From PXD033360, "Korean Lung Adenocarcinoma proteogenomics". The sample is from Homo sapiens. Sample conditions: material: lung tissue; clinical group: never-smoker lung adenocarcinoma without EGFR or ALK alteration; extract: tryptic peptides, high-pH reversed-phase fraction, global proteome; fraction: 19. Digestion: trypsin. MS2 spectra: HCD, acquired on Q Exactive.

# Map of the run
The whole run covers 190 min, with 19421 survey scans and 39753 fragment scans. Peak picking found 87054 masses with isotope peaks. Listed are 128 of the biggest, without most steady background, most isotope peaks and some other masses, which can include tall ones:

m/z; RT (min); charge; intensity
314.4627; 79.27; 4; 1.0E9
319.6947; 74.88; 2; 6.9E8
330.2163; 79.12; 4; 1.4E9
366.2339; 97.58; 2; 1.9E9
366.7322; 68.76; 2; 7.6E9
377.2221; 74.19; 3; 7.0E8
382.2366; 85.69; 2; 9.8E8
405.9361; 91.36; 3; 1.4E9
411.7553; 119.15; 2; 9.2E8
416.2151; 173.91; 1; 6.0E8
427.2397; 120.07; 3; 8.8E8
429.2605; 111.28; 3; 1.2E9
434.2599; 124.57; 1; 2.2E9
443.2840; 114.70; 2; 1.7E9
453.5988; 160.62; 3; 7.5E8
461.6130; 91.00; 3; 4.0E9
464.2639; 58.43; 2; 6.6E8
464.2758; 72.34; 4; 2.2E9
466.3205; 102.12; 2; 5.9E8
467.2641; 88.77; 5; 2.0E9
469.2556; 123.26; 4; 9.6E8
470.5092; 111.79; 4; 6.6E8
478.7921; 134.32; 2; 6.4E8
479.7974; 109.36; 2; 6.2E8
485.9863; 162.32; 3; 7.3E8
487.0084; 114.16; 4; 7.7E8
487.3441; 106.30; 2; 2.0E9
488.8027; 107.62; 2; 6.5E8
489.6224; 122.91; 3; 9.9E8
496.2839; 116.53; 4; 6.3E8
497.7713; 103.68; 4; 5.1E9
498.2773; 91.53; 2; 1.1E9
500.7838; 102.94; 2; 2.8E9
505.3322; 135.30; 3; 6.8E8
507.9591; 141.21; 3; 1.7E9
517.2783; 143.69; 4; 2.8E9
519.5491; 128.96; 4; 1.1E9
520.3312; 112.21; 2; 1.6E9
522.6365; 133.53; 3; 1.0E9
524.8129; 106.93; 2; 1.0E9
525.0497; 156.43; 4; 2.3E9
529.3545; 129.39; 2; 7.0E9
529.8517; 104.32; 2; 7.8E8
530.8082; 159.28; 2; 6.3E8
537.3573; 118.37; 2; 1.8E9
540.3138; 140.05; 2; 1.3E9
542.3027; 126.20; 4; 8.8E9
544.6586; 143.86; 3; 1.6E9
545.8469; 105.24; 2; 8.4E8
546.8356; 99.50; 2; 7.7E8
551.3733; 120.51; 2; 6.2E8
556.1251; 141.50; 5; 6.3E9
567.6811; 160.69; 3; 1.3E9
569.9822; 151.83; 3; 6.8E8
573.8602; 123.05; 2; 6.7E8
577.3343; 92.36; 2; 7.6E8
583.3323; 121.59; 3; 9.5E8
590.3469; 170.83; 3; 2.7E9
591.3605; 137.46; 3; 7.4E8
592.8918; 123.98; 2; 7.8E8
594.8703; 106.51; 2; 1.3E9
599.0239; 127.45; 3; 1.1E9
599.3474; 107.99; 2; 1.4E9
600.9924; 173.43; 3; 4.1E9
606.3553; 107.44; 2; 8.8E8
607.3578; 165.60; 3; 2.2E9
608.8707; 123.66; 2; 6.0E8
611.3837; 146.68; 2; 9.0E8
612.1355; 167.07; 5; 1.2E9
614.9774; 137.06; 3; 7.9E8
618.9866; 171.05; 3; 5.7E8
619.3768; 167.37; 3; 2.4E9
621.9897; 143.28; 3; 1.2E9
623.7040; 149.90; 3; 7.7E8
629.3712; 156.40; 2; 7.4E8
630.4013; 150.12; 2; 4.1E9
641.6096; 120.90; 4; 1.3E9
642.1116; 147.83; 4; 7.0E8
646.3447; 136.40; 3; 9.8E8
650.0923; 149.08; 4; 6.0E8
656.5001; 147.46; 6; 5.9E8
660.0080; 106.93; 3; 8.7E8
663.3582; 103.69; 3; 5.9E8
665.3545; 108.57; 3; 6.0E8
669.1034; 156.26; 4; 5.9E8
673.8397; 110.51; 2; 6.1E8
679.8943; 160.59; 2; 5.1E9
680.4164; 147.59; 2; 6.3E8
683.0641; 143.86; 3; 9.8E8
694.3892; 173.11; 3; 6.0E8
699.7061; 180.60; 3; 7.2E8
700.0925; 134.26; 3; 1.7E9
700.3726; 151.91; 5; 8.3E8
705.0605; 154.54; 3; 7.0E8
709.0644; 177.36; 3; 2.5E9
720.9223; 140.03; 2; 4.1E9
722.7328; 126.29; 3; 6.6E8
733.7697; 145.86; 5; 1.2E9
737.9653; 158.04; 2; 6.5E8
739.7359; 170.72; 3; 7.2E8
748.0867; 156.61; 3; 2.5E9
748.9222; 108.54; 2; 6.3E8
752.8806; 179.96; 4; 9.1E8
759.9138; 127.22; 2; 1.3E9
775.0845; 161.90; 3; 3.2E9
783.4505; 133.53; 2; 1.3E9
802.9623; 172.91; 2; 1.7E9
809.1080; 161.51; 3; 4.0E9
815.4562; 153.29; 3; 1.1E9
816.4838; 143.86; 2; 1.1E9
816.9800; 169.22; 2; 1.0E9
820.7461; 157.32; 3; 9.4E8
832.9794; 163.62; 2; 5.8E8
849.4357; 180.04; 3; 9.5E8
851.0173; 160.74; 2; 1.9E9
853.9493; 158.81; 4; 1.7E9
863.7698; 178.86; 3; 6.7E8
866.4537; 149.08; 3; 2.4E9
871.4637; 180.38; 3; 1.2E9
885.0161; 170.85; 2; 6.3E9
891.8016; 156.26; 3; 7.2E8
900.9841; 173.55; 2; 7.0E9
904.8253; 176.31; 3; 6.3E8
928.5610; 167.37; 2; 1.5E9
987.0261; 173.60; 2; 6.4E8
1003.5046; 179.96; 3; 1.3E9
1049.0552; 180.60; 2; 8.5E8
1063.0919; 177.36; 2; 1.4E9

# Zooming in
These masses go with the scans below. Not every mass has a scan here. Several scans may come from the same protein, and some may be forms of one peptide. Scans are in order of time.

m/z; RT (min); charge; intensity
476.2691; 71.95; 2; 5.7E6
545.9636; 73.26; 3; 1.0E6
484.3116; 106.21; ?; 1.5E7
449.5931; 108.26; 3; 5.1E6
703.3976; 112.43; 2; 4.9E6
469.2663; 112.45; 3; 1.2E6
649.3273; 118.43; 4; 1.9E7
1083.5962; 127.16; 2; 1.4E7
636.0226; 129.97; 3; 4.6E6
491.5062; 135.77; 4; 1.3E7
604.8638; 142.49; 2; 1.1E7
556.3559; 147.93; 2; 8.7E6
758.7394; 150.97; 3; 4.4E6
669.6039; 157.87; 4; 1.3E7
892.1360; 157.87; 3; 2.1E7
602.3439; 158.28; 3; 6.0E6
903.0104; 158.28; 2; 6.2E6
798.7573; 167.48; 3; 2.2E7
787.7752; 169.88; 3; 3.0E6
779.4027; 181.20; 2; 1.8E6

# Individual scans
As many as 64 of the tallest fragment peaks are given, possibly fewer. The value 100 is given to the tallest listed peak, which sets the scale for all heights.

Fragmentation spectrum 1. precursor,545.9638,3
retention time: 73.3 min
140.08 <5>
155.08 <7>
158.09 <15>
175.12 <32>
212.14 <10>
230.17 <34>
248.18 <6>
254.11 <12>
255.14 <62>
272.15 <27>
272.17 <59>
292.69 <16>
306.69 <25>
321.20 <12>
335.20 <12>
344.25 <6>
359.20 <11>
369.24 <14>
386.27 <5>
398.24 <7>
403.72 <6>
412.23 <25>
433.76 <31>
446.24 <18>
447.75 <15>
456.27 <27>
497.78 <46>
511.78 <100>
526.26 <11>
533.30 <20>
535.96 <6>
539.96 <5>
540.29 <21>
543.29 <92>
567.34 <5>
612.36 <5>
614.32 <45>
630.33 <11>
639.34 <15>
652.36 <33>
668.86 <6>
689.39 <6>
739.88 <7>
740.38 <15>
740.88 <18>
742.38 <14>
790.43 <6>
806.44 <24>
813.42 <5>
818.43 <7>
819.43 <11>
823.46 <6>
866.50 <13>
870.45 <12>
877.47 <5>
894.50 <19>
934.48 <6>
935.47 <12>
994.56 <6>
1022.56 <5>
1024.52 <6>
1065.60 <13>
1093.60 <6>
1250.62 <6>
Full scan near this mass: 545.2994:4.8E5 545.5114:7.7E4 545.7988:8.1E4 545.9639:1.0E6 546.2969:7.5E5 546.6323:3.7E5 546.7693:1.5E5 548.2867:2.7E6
Putative peptide: (+229.16)-RPEGPGAQAPSSPR
Assignment confidence: 99%
Protein: Alpha-taxilin (TXLNA, P40222)
Peak labels: 175.12: y1 | 272.17: y2 | 359.20: y3 | 446.24: y4 | 543.29: y5 | 272.15: y5^2 | 614.32: y6 | 742.38: y7 | 813.42: y8 | 870.45: y9 | 1024.52: y11 | 1250.62: y13 | 386.27: b1 | 612.36: b3 | 306.69: b3^2 | 335.20: b4^2 | 823.46: b6 | 412.23: b6^2 | 894.50: b7 | 447.75: b7^2 | 1022.56: b8 | 511.78: b8^2 | 1093.60: b9 | 639.34: b11^2 | 158.09: y1-NH3 | 255.14: y2-NH3 | 526.26: y5-NH3 | 652.36: b4-NH3 | 806.44: b6-NH3 | 403.72: b6-NH3^2 | 877.47: b7-NH3 | 630.33: b11-H2O^2 | 866.50: a7 | 994.56: a8 | 1065.60: a9 | 539.96: p-H2O^3 | 540.29: p-NH3^3 | 155.08: internal-GP | 230.17: intact tag

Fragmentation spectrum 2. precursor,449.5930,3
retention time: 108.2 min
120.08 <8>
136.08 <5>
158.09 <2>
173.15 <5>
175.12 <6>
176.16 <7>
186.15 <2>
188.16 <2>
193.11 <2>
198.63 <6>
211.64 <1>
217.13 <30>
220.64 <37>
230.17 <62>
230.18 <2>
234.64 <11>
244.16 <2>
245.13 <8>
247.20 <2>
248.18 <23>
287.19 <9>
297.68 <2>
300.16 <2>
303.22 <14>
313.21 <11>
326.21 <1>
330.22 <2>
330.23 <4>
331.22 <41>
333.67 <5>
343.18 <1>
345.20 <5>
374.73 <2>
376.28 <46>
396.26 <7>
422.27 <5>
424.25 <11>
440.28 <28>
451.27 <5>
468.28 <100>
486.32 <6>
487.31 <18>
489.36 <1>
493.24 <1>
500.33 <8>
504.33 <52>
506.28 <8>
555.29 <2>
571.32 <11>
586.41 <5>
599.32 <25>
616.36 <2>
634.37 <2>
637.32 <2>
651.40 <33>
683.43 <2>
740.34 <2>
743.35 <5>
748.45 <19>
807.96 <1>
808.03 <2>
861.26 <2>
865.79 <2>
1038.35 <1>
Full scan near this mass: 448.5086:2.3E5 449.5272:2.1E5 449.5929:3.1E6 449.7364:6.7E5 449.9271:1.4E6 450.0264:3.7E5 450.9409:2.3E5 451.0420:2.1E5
Putative peptide: (+229.16)-THMPFQK(+229.16)
Assignment confidence: 99%
Protein: Galectin-9 (LGALS9, O00182)
Peak labels: 376.28: y1 | 504.33: y2 | 651.40: y3 | 326.21: y3^2 | 748.45: y4 | 374.73: y4^2 | 331.22: b1 | 468.28: b2 | 234.64: b2^2 | 599.32: b3 | 300.16: b3^2 | 486.32: y2-H2O | 487.31: y2-NH3 | 244.16: y2-NH3^2 | 634.37: y3-NH3 | 303.22: a1 | 440.28: a2 | 571.32: a3 | 217.13: internal-PF-CO | 245.13: internal-PF | 120.08: immonium F | 230.17: intact tag

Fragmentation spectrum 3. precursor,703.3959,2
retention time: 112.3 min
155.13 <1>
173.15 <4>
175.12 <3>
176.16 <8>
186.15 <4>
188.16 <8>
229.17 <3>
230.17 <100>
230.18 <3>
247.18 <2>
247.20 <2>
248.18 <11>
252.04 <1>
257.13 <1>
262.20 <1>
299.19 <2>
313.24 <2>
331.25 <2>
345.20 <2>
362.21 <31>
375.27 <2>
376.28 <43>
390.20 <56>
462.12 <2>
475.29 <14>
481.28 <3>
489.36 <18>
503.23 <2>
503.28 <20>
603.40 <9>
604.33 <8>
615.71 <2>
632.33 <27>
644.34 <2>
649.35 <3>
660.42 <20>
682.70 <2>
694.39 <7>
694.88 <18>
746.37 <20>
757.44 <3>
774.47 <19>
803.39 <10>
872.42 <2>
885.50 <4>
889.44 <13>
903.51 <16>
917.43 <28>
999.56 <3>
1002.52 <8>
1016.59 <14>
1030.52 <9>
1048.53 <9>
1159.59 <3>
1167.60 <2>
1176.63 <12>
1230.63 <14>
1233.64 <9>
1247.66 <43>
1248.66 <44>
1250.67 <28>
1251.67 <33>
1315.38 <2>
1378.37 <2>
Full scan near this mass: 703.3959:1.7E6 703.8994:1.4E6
Putative peptide: (+229.16)-C(+57.02)LENGNLK(+229.16)
Assignment confidence: 99%
Protein: Dehydrogenase/reductase SDR family member 7 (DHRS7, Q9Y394)
Peak labels: 376.28: y1 | 489.36: y2 | 603.40: y3 | 660.42: y4 | 774.47: y5 | 903.51: y6 | 1016.59: y7 | 390.20: b1 | 503.28: b2 | 632.33: b3 | 746.37: b4 | 803.39: b5 | 917.43: b6 | 1030.52: b7 | 757.44: y5-NH3 | 885.50: y6-H2O | 999.56: y7-NH3 | 362.21: a1 | 475.29: a2 | 604.33: a3 | 889.44: a6 | 1002.52: a7 | 694.39: p-H2O^2 | 694.88: p-NH3^2 | 230.17: intact tag

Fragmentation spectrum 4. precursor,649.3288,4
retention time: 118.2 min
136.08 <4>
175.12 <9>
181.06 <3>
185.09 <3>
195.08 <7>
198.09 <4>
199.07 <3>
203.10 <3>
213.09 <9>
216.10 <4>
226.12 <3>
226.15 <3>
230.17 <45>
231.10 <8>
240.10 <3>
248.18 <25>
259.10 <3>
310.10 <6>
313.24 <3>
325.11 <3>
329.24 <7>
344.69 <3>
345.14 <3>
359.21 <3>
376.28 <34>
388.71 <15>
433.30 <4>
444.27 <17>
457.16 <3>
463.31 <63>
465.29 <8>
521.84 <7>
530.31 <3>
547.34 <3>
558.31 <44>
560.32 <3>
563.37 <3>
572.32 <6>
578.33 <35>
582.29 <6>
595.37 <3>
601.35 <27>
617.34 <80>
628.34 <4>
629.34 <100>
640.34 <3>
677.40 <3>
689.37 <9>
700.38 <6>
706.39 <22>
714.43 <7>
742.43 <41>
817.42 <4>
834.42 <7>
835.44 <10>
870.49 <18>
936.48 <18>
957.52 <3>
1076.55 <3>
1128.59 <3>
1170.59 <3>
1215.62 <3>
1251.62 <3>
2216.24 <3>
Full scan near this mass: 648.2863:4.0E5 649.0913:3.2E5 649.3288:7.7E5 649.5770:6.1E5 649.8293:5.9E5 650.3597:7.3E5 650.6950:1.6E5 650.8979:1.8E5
Putative peptide: (+229.16)-VDNALQSGNSQESVTEQDSK(+229.16)
Assignment confidence: 99%
Protein: Immunoglobulin kappa light chain (P0DOX7) (or a close relative)
Peak labels: 376.28: y1 | 463.31: y2 | 578.33: y3 | 706.39: y4 | 835.44: y5 | 936.48: y6 | 1251.62: y9 | 329.24: b1 | 444.27: b2 | 558.31: b3 | 629.34: b4 | 742.43: b5 | 870.49: b6 | 957.52: b7 | 1128.59: b9 | 1215.62: b10 | 560.32: y3-H2O | 689.37: y4-NH3 | 344.69: y4-H2O^2 | 817.42: y5-H2O | 530.31: a3 | 601.35: a4 | 714.43: a5 | 198.09: internal-QS-H2O | 203.10: internal-TE-CO | 213.09: internal-TE-H2O | 216.10: internal-QS | 231.10: internal-TE | 259.10: internal-SGN | 345.14: internal-SQE | 230.17: intact tag

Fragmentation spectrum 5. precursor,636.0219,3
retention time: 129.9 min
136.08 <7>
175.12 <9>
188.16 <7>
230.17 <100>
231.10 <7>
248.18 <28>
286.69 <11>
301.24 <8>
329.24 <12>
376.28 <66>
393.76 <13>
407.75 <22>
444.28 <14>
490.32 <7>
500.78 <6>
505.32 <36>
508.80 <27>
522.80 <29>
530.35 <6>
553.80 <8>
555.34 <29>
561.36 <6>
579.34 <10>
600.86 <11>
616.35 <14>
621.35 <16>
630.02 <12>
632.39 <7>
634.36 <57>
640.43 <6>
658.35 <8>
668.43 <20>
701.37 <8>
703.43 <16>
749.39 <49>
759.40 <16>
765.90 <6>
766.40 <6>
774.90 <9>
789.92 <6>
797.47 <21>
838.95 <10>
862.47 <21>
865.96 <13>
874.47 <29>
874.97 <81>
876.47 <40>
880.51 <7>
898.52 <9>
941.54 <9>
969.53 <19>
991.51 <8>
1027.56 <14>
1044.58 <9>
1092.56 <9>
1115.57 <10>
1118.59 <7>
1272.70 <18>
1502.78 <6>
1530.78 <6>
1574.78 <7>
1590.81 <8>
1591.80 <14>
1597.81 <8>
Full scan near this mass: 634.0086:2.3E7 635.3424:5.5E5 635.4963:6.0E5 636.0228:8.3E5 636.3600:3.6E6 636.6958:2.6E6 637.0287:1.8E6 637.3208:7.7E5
Putative peptide: (+229.16)-VSRLETELDEEK(+229.16)
Assignment confidence: 99%
Protein: Cingulin (CGN, Q9P2M7)
Peak labels: 376.28: y1 | 505.32: y2 | 634.36: y3 | 749.39: y4 | 862.47: y5 | 991.51: y6 | 1092.56: y7 | 329.24: b1 | 286.69: b3^2 | 407.75: b5^2 | 1044.58: b7 | 522.80: b7^2 | 579.34: b8^2 | 1272.70: b9 | 701.37: b10^2 | 1530.78: b11 | 765.90: b11^2 | 616.35: y3-H2O | 555.34: b3-NH3 | 668.43: b4-NH3 | 797.47: b5-NH3 | 898.52: b6-NH3 | 1027.56: b7-NH3 | 301.24: a1 | 1502.78: a11 | 630.02: p-H2O^3 | 231.10: internal-ET | 230.17: intact tag | 766.40: b11^2 iso1
Probable second peptide in the scan: (+229.16)-NWQTPLHVAAANK(+229.16) (3+, m/z 636.70): 490.32: y2 | 561.36: y3 | 632.39: y4 | 658.35: b3 | 703.43: y5 | 759.40: b4 | 969.53: b6

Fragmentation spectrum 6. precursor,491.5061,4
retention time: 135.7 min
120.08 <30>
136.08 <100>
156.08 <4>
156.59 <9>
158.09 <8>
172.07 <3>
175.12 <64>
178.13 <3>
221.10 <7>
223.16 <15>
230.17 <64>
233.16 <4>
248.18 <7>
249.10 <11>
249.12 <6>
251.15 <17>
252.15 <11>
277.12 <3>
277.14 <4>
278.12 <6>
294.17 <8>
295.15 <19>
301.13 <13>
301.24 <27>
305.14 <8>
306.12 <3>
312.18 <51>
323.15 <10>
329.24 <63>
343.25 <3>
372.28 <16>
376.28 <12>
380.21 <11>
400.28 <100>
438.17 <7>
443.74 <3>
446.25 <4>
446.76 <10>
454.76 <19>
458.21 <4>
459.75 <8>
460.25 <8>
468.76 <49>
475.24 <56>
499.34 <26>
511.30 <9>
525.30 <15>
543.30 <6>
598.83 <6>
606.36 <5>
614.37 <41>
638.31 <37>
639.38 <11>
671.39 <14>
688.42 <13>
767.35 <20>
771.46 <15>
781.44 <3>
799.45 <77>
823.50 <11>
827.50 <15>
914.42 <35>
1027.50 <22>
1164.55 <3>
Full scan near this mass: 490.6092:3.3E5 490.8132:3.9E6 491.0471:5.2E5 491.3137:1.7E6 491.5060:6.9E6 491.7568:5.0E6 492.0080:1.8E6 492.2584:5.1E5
Putative peptide: (+229.16)-VAVDGQHLFEYYHR
Assignment confidence: 99%
Protein: Galectin-9 (LGALS9, O00182)
Peak labels: 175.12: y1 | 312.18: y2 | 156.59: y2^2 | 475.24: y3 | 638.31: y4 | 767.35: y5 | 914.42: y6 | 1027.50: y7 | 1164.55: y8 | 329.24: b1 | 400.28: b2 | 499.34: b3 | 614.37: b4 | 671.39: b5 | 799.45: b6 | 468.76: b7^2 | 525.30: b8^2 | 598.83: b9^2 | 158.09: y1-NH3 | 294.17: y2-H2O | 295.15: y2-NH3 | 458.21: y3-NH3 | 781.44: b6-H2O | 459.75: b7-H2O^2 | 460.25: b7-NH3^2 | 301.24: a1 | 372.28: a2 | 771.46: a6 | 223.16: internal-HL-CO | 249.12: internal-FE-CO | 251.15: internal-HL | 277.12: internal-FE | 301.13: internal-YH | 323.15: internal-GQH | 438.17: internal-DGQH | 120.08: immonium F | 136.08: immonium Y | 230.17: intact tag

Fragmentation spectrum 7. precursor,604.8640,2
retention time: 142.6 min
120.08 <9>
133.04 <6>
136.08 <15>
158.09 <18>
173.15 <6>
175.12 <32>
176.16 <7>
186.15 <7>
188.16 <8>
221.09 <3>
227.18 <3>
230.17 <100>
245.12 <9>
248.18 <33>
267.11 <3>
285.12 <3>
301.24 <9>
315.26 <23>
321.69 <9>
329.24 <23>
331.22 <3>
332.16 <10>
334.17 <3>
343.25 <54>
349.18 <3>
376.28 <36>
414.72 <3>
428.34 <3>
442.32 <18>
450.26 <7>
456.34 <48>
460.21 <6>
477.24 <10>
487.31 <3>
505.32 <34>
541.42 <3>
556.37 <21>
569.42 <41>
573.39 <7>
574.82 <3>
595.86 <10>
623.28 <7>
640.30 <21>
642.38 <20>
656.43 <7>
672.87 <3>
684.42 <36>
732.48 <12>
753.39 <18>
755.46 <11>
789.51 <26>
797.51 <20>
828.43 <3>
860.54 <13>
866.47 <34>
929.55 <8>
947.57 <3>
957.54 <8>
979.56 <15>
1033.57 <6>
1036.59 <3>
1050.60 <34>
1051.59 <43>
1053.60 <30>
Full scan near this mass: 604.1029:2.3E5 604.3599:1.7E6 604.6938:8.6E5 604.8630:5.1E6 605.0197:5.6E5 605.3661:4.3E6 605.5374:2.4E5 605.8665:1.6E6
Putative peptide: (+229.16)-LLIYGASSR
Assignment confidence: 99%
Protein: Immunoglobulin kappa variable 3-20 (IGKV3-20, P01619)
Peak labels: 175.12: y1 | 349.18: y3 | 477.24: y5 | 640.30: y6 | 753.39: y7 | 866.47: y8 | 343.25: b1 | 456.34: b2 | 569.42: b3 | 732.48: b4 | 789.51: b5 | 860.54: b6 | 947.57: b7 | 158.09: y1-NH3 | 245.12: y2-NH3 | 332.16: y3-NH3 | 460.21: y5-NH3 | 623.28: y6-NH3 | 315.26: a1 | 428.34: a2 | 541.42: a3 | 595.86: p-H2O^2 | 221.09: internal-YG | 227.18: internal-LI | 334.17: internal-IYG | 136.08: immonium Y | 230.17: intact tag

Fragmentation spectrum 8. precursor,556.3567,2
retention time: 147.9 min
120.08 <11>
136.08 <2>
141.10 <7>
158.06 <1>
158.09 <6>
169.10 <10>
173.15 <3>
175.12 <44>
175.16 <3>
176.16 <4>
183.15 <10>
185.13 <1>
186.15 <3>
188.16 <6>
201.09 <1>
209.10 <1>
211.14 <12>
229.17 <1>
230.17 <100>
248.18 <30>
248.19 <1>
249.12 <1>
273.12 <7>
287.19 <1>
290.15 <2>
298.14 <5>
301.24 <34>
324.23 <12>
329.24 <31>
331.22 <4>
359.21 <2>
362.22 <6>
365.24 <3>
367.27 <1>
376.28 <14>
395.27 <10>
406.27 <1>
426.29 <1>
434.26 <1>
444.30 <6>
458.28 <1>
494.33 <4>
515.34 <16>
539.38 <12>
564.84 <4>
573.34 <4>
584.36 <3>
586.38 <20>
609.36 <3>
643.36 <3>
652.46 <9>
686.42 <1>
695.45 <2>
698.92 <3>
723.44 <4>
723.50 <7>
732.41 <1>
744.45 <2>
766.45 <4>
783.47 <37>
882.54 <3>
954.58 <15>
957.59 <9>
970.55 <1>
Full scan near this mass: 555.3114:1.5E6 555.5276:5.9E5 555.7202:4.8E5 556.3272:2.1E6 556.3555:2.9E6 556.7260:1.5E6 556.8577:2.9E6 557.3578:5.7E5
Putative peptide: (+229.16)-VPLLAVDR
Assignment confidence: 99%
Protein: Phospholipid-transporting ATPase ABCA3 (ABCA3, Q99758)
Peak labels: 175.12: y1 | 290.15: y2 | 573.34: y5 | 686.42: y6 | 783.47: y7 | 329.24: b1 | 426.29: b2 | 539.38: b3 | 652.46: b4 | 723.50: b5 | 158.09: y1-NH3 | 273.12: y2-NH3 | 766.45: y7-NH3 | 301.24: a1 | 324.23: internal-PLL | 395.27: internal-PLLA | 494.33: internal-PLLAV | 609.36: internal-PLLAVD | 230.17: intact tag

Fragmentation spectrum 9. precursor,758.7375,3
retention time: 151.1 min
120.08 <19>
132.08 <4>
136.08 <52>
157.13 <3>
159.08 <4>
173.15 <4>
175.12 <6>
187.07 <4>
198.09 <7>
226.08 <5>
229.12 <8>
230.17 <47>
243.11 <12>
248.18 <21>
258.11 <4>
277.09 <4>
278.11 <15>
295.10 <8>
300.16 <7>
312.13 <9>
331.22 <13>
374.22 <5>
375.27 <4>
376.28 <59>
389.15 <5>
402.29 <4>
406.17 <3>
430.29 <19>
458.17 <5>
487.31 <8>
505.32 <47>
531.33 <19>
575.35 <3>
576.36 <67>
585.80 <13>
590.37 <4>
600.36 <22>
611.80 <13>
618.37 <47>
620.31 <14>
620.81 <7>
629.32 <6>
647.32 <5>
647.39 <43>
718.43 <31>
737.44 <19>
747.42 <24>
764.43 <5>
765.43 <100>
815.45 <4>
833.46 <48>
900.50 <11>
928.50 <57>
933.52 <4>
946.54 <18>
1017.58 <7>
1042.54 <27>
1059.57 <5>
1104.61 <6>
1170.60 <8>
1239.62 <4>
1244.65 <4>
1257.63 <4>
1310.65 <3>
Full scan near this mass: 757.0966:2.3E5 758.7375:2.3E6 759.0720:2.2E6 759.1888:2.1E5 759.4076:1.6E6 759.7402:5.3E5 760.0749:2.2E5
Putative peptide: (+229.16)-TVTSFYNQSAIDAAAEK(+229.16)
Assignment confidence: 99%
Protein: Branched-chain alpha-ketoacid dehydrogenase kinase (BCKDK, O14874)
Peak labels: 376.28: y1 | 505.32: y2 | 576.36: y3 | 647.39: y4 | 718.43: y5 | 833.46: y6 | 946.54: y7 | 1017.58: y8 | 1104.61: y9 | 331.22: b1 | 430.29: b2 | 531.33: b3 | 618.37: b4 | 765.43: b5 | 928.50: b6 | 1042.54: b7 | 1170.60: b8 | 1257.63: b9 | 487.31: y2-H2O | 815.45: y6-H2O | 600.36: b4-H2O | 747.42: b5-H2O | 1239.62: b9-H2O | 1310.65: b10-H2O | 402.29: a2 | 590.37: a4 | 737.44: a5 | 900.50: a6 | 159.08: internal-SA | 187.07: internal-DA | 229.12: internal-ID | 243.11: internal-NQ | 258.11: internal-DAA | 278.11: internal-YN | 300.16: internal-AID | 406.17: internal-YNQ | 120.08: immonium F | 136.08: immonium Y | 230.17: intact tag

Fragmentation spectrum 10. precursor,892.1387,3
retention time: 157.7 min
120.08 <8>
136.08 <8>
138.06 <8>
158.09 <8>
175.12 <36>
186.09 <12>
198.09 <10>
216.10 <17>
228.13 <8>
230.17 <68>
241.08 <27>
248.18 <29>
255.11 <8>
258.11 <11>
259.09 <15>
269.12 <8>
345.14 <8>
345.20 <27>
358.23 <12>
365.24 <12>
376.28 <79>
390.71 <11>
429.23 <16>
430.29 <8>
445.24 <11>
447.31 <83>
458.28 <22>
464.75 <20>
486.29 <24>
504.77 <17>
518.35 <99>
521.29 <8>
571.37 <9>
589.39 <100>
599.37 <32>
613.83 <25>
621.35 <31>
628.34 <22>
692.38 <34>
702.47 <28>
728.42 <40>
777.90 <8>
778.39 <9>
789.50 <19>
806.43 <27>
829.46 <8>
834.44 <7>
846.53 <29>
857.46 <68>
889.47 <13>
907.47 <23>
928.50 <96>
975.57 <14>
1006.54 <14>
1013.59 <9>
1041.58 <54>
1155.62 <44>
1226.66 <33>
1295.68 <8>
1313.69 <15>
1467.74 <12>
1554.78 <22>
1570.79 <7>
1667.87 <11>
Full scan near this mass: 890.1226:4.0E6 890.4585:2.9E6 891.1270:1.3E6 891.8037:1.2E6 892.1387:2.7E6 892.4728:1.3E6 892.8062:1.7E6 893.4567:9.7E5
Putative peptide: (+229.16)-QQLEEALNASQEEEGSLAAAK(+229.16)
Assignment confidence: 99%
Protein: Cingulin (CGN, Q9P2M7)
Peak labels: 376.28: y1 | 447.31: y2 | 518.35: y3 | 589.39: y4 | 702.47: y5 | 789.50: y6 | 846.53: y7 | 975.57: y8 | 358.23: b1 | 486.29: b2 | 599.37: b3 | 728.42: b4 | 857.46: b5 | 928.50: b6 | 1041.58: b7 | 1155.62: b8 | 1226.66: b9 | 1313.69: b10 | 1570.79: b12 | 430.29: y2-NH3 | 1295.68: b10-H2O | 571.37: a3 | 829.46: a5 | 1013.59: a7 | 158.09: internal-NA-CO | 186.09: internal-NA | 198.09: internal-SQ-H2O | 216.10: internal-SQ | 228.13: internal-LN | 241.08: internal-EE-H2O | 258.11: internal-QE | 259.09: internal-EE | 345.14: internal-SQE | 230.17: intact tag

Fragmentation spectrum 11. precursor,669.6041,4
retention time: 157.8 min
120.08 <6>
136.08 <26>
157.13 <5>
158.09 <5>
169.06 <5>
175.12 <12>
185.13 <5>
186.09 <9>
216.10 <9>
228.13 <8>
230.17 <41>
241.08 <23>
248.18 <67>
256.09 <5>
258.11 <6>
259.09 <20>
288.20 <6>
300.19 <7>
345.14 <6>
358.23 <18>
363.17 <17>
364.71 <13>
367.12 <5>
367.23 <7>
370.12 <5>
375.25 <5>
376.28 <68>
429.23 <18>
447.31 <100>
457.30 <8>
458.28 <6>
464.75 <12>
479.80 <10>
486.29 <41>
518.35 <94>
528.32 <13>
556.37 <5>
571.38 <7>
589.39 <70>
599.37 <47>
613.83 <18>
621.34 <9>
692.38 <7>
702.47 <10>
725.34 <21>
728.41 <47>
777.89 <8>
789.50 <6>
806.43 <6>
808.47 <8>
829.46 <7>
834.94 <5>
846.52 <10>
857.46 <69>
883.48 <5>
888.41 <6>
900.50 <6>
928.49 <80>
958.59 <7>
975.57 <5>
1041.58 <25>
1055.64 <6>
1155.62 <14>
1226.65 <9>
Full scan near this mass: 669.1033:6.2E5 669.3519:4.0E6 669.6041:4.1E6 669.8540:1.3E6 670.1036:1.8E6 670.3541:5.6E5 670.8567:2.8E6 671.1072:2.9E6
Putative peptide: (+229.16)-QQLEEALNASQEEEGSLAAAK(+229.16) selected as M+1
Assignment confidence: 99%
Protein: Cingulin (CGN, Q9P2M7)
Peak labels: 376.28: y1 | 447.31: y2 | 518.35: y3 | 589.39: y4 | 702.47: y5 | 789.50: y6 | 846.52: y7 | 975.57: y8 | 358.23: b1 | 486.29: b2 | 599.37: b3 | 728.41: b4 | 857.46: b5 | 928.49: b6 | 1041.58: b7 | 1155.62: b8 | 1226.65: b9 | 571.38: a3 | 829.46: a5 | 900.50: a6 | 157.13: internal-AL-CO | 158.09: internal-NA-CO | 185.13: internal-AL | 186.09: internal-NA | 216.10: internal-SQ | 228.13: internal-LN | 241.08: internal-EE-H2O | 258.11: internal-QE | 259.09: internal-EE | 345.14: internal-SQE | 230.17: intact tag

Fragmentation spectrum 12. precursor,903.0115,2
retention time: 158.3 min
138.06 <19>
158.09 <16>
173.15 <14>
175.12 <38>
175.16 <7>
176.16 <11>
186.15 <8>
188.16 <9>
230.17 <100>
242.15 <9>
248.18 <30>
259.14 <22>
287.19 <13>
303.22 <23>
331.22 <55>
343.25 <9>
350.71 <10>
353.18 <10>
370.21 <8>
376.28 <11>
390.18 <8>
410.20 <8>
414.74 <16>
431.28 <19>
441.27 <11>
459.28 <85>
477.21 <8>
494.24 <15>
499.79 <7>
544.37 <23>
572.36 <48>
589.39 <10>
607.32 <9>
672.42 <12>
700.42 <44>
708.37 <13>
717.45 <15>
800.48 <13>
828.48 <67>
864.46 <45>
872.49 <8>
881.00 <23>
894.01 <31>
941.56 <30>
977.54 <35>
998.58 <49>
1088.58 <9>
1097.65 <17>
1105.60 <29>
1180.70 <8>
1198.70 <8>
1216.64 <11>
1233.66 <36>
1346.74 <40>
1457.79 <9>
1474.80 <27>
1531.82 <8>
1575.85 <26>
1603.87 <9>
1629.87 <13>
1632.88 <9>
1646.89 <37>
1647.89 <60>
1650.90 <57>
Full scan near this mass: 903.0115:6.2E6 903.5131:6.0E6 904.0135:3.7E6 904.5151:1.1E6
Putative peptide: (+229.16)-TQLQQLGVTLSMTR
Assignment confidence: 99%
Protein: Nucleoporin p54 (NUP54, Q7Z3B4)
Peak labels: 175.12: y1 | 494.24: y4 | 607.32: y5 | 708.37: y6 | 864.46: y8 | 977.54: y9 | 1105.60: y10 | 1233.66: y11 | 1346.74: y12 | 1474.80: y13 | 331.22: b1 | 459.28: b2 | 572.36: b3 | 700.42: b4 | 828.48: b5 | 941.56: b6 | 998.58: b7 | 1097.65: b8 | 1198.70: b9 | 158.09: y1-NH3 | 259.14: y2-NH3 | 390.18: y3-NH3 | 477.21: y4-NH3 | 1088.58: y10-NH3 | 1216.64: y11-NH3 | 1457.79: y13-NH3 | 441.27: b2-H2O | 1180.70: b9-H2O | 303.22: a1 | 431.28: a2 | 544.37: a3 | 672.42: a4 | 800.48: a5 | 894.01: p-H2O^2 | 242.15: internal-QL | 370.21: internal-QLQ | 230.17: intact tag

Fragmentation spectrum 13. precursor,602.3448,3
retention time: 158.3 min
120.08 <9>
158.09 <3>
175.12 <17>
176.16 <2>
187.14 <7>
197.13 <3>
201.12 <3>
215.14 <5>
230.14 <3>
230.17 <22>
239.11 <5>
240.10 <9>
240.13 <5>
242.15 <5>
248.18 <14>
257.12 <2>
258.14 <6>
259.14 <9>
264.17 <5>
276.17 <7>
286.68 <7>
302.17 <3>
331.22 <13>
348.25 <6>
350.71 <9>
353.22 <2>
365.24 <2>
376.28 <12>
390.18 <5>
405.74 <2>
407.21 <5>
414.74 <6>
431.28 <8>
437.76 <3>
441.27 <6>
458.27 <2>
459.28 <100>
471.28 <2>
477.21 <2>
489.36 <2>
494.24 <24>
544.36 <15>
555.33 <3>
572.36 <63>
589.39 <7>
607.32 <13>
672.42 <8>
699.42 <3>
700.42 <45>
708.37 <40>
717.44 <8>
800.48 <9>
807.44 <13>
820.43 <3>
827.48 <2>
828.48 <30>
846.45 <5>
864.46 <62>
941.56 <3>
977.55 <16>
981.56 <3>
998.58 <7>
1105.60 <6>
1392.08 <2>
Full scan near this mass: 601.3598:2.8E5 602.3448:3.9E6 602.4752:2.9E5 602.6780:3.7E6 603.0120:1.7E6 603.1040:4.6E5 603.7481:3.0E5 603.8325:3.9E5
Same neutral mass as scan 12, in a different charge state and at about the same time. Shared peaks include scan 12's b7, y1, y4, y5, y6, y8, y9 and y10.
Putative peptide: (+229.16)-TQLQQLGVTLSMTR
Assignment confidence: 99%
Protein: Nucleoporin p54 (NUP54, Q7Z3B4)
Peak labels: 175.12: y1 | 276.17: y2 | 407.21: y3 | 494.24: y4 | 607.32: y5 | 708.37: y6 | 807.44: y7 | 864.46: y8 | 977.55: y9 | 1105.60: y10 | 331.22: b1 | 459.28: b2 | 572.36: b3 | 700.42: b4 | 828.48: b5 | 941.56: b6 | 998.58: b7 | 158.09: y1-NH3 | 259.14: y2-NH3 | 390.18: y3-NH3 | 477.21: y4-NH3 | 846.45: y8-H2O | 441.27: b2-H2O | 555.33: b3-NH3 | 981.56: b7-NH3 | 431.28: a2 | 544.36: a3 | 672.42: a4 | 800.48: a5 | 187.14: internal-TL-CO | 197.13: internal-TL-H2O | 201.12: internal-VT | 215.14: internal-TL | 240.13: internal-GVT-H2O | 242.15: internal-QL | 257.12: internal-QQ | 258.14: internal-GVT | 302.17: internal-TLS | 230.17: intact tag

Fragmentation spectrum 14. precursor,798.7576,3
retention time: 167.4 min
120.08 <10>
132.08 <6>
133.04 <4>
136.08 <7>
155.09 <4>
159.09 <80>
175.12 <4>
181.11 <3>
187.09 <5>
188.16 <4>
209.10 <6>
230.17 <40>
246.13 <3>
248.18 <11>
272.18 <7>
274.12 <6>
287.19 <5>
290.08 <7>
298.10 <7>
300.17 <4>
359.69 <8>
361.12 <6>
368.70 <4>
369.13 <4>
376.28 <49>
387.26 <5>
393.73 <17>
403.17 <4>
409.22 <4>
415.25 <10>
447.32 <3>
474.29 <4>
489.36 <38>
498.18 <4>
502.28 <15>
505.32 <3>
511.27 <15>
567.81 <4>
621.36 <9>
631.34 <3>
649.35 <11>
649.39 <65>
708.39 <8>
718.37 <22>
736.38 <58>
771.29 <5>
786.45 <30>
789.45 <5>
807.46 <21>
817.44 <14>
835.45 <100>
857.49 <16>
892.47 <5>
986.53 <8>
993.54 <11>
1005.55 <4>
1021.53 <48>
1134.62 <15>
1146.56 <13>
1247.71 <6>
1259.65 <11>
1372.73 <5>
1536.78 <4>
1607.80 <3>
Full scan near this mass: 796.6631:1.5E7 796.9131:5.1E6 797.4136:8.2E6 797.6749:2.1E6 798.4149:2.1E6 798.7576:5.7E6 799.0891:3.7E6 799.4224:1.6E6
Putative peptide: (+229.16)-GQSFSVWILC(+57.02)EAHC(+57.02)LK(+229.16) selected as M+1
Assignment confidence: 99%
Protein: Galectin-9 (LGALS9, O00182) (or a close relative)
Peak labels: 376.28: y1 | 489.36: y2 | 649.39: y3 | 786.45: y4 | 393.73: y4^2 | 857.49: y5 | 986.53: y6 | 1146.56: y7 | 1259.65: y8 | 1372.73: y9 | 287.19: b1 | 415.25: b2 | 502.28: b3 | 649.35: b4 | 736.38: b5 | 835.45: b6 | 1021.53: b7 | 1134.62: b8 | 1247.71: b9 | 1536.78: b11 | 1607.80: b12 | 631.34: b4-H2O | 718.37: b5-H2O | 817.44: b6-H2O | 387.26: a2 | 474.29: a3 | 621.36: a4 | 708.39: a5 | 807.46: a6 | 993.54: a7 | 181.11: internal-AH-CO | 209.10: internal-AH | 246.13: internal-LC(+57.02)-CO | 272.18: internal-WI-CO | 274.12: internal-LC(+57.02) | 290.08: internal-C(+57.02)E | 298.10: internal-HC(+57.02) | 300.17: internal-WI | 361.12: internal-C(+57.02)EA | 369.13: internal-AHC(+57.02) | 403.17: internal-LC(+57.02)E | 498.18: internal-C(+57.02)EAH | 120.08: immonium F | 133.04: immonium C(cam) | 159.09: immonium W | 230.17: intact tag

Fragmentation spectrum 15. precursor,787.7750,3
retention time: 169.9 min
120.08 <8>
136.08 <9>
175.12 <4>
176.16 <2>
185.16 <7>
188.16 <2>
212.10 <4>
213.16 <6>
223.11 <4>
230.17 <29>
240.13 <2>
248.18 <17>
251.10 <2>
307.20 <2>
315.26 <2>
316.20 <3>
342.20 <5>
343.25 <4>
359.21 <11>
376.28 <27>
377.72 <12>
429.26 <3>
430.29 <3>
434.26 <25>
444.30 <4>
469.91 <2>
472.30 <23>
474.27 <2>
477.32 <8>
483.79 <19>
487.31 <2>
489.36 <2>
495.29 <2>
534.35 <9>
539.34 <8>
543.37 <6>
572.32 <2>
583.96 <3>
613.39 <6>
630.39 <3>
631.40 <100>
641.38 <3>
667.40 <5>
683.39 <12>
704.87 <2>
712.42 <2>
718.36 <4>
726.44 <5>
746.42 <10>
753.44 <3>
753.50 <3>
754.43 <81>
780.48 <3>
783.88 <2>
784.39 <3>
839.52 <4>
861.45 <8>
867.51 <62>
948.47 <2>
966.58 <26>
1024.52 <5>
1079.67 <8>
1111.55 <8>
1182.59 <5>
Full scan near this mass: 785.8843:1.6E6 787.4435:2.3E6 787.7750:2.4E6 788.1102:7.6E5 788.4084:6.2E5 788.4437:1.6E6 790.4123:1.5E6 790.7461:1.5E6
Putative peptide: (+229.16)-EIPGGALVLVASYDDPGTK(+229.16) selected as M+1
Assignment confidence: 99%
Protein: Protein FAM3D (FAM3D, Q96BQ1)
Peak labels: 376.28: y1 | 477.32: y2 | 534.35: y3 | 631.40: y4 | 316.20: y4^2 | 746.42: y5 | 861.45: y6 | 1024.52: y7 | 1111.55: y8 | 1182.59: y9 | 359.21: b1 | 472.30: b2 | 683.39: b5 | 754.43: b6 | 867.51: b7 | 966.58: b8 | 1079.67: b9 | 613.39: y4-H2O | 307.20: y4-H2O^2 | 444.30: a2 | 726.44: a6 | 839.52: a7 | 185.16: internal-LV-CO | 212.10: internal-PGG | 213.16: internal-LV | 223.11: internal-SY-CO | 251.10: internal-SY | 495.29: internal-PGGALV | 136.08: immonium Y | 230.17: intact tag

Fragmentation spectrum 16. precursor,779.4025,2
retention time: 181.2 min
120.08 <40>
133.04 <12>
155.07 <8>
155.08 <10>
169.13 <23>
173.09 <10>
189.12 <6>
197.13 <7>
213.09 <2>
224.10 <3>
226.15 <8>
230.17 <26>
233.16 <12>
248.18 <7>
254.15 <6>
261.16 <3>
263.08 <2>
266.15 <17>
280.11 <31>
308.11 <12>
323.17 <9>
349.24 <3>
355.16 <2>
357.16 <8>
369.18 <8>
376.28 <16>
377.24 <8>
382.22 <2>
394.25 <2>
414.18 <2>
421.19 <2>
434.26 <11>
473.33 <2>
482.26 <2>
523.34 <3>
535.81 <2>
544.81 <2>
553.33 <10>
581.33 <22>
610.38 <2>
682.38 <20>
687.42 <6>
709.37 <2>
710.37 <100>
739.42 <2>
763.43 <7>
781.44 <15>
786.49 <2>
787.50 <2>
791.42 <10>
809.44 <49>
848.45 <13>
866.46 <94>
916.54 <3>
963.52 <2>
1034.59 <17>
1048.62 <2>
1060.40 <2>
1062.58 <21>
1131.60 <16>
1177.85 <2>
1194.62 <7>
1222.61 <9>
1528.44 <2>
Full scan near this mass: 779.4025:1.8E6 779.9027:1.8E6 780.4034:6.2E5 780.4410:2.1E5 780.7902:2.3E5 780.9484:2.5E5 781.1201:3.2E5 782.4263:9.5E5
Putative peptide: (+229.16)-FGFEVGPVC(+57.02)FLG
Assignment confidence: 99%
Protein: Collagen alpha-1(XI) chain (COL11A1, P12107)
Peak labels: 189.12: y2 | 377.24: b1 | 434.26: b2 | 581.33: b3 | 710.37: b4 | 809.44: b5 | 866.46: b6 | 963.52: b7 | 1062.58: b8 | 1222.61: b9 | 791.42: b5-H2O | 349.24: a1 | 553.33: a3 | 682.38: a4 | 781.44: a5 | 1034.59: a8 | 1194.62: a9 | 155.08: internal-GP | 169.13: internal-PV-CO | 197.13: internal-PV | 233.16: internal-FL-CO | 254.15: internal-VGP | 261.16: internal-FL | 280.11: internal-C(+57.02)F-CO | 308.11: internal-C(+57.02)F | 357.16: internal-PVC(+57.02) | 414.18: internal-GPVC(+57.02) | 421.19: internal-C(+57.02)FL | 120.08: immonium F | 133.04: immonium C(cam) | 230.17: intact tag

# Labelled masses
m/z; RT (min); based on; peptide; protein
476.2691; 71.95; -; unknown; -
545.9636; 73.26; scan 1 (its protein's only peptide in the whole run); (+229.16)-RPEGPGAQAPSSPR; TXLNA (rests on one peptide)
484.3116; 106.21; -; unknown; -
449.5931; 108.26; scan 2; (+229.16)-THMPFQK(+229.16); LGALS9
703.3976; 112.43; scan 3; (+229.16)-C(+57.02)LENGNLK(+229.16); DHRS7
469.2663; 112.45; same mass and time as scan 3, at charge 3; (+229.16)-C(+57.02)LENGNLK(+229.16); DHRS7
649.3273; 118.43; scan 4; (+229.16)-VDNALQSGNSQESVTEQDSK(+229.16); Immunoglobulin kappa light chain (P0DOX7) (or a close relative)
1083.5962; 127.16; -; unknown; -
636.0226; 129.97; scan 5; (+229.16)-VSRLETELDEEK(+229.16); CGN
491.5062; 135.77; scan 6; (+229.16)-VAVDGQHLFEYYHR; LGALS9
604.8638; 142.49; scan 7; (+229.16)-LLIYGASSR; IGKV3-20
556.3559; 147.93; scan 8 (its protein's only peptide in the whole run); (+229.16)-VPLLAVDR; ABCA3 (rests on one peptide)
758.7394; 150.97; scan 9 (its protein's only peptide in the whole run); (+229.16)-TVTSFYNQSAIDAAAEK(+229.16); BCKDK (rests on one peptide)
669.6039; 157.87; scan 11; (+229.16)-QQLEEALNASQEEEGSLAAAK(+229.16) selected as M+1; CGN
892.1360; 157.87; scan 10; (+229.16)-QQLEEALNASQEEEGSLAAAK(+229.16); CGN
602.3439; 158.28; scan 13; (+229.16)-TQLQQLGVTLSMTR; NUP54
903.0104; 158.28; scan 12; (+229.16)-TQLQQLGVTLSMTR; NUP54
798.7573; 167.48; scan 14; (+229.16)-GQSFSVWILC(+57.02)EAHC(+57.02)LK(+229.16) selected as M+1; LGALS9 (or a close relative)
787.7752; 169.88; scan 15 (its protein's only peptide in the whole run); (+229.16)-EIPGGALVLVASYDDPGTK(+229.16) selected as M+1; FAM3D (rests on one peptide)
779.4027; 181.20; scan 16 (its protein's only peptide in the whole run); (+229.16)-FGFEVGPVC(+57.02)FLG; COL11A1 (rests on one peptide)

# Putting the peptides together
- Scans 2, 6 and 14: 3 peptides of Galectin-9 (LGALS9, O00182). These scans cover residues 89-95 and 303-332 of its 355 residues. 1 of the peptides could also come from a close relative.
- Scans 5, 10 and 11: 2 peptides of Cingulin (CGN, Q9P2M7). These scans cover residues 775-795 and 971-982 of its 1203 residues.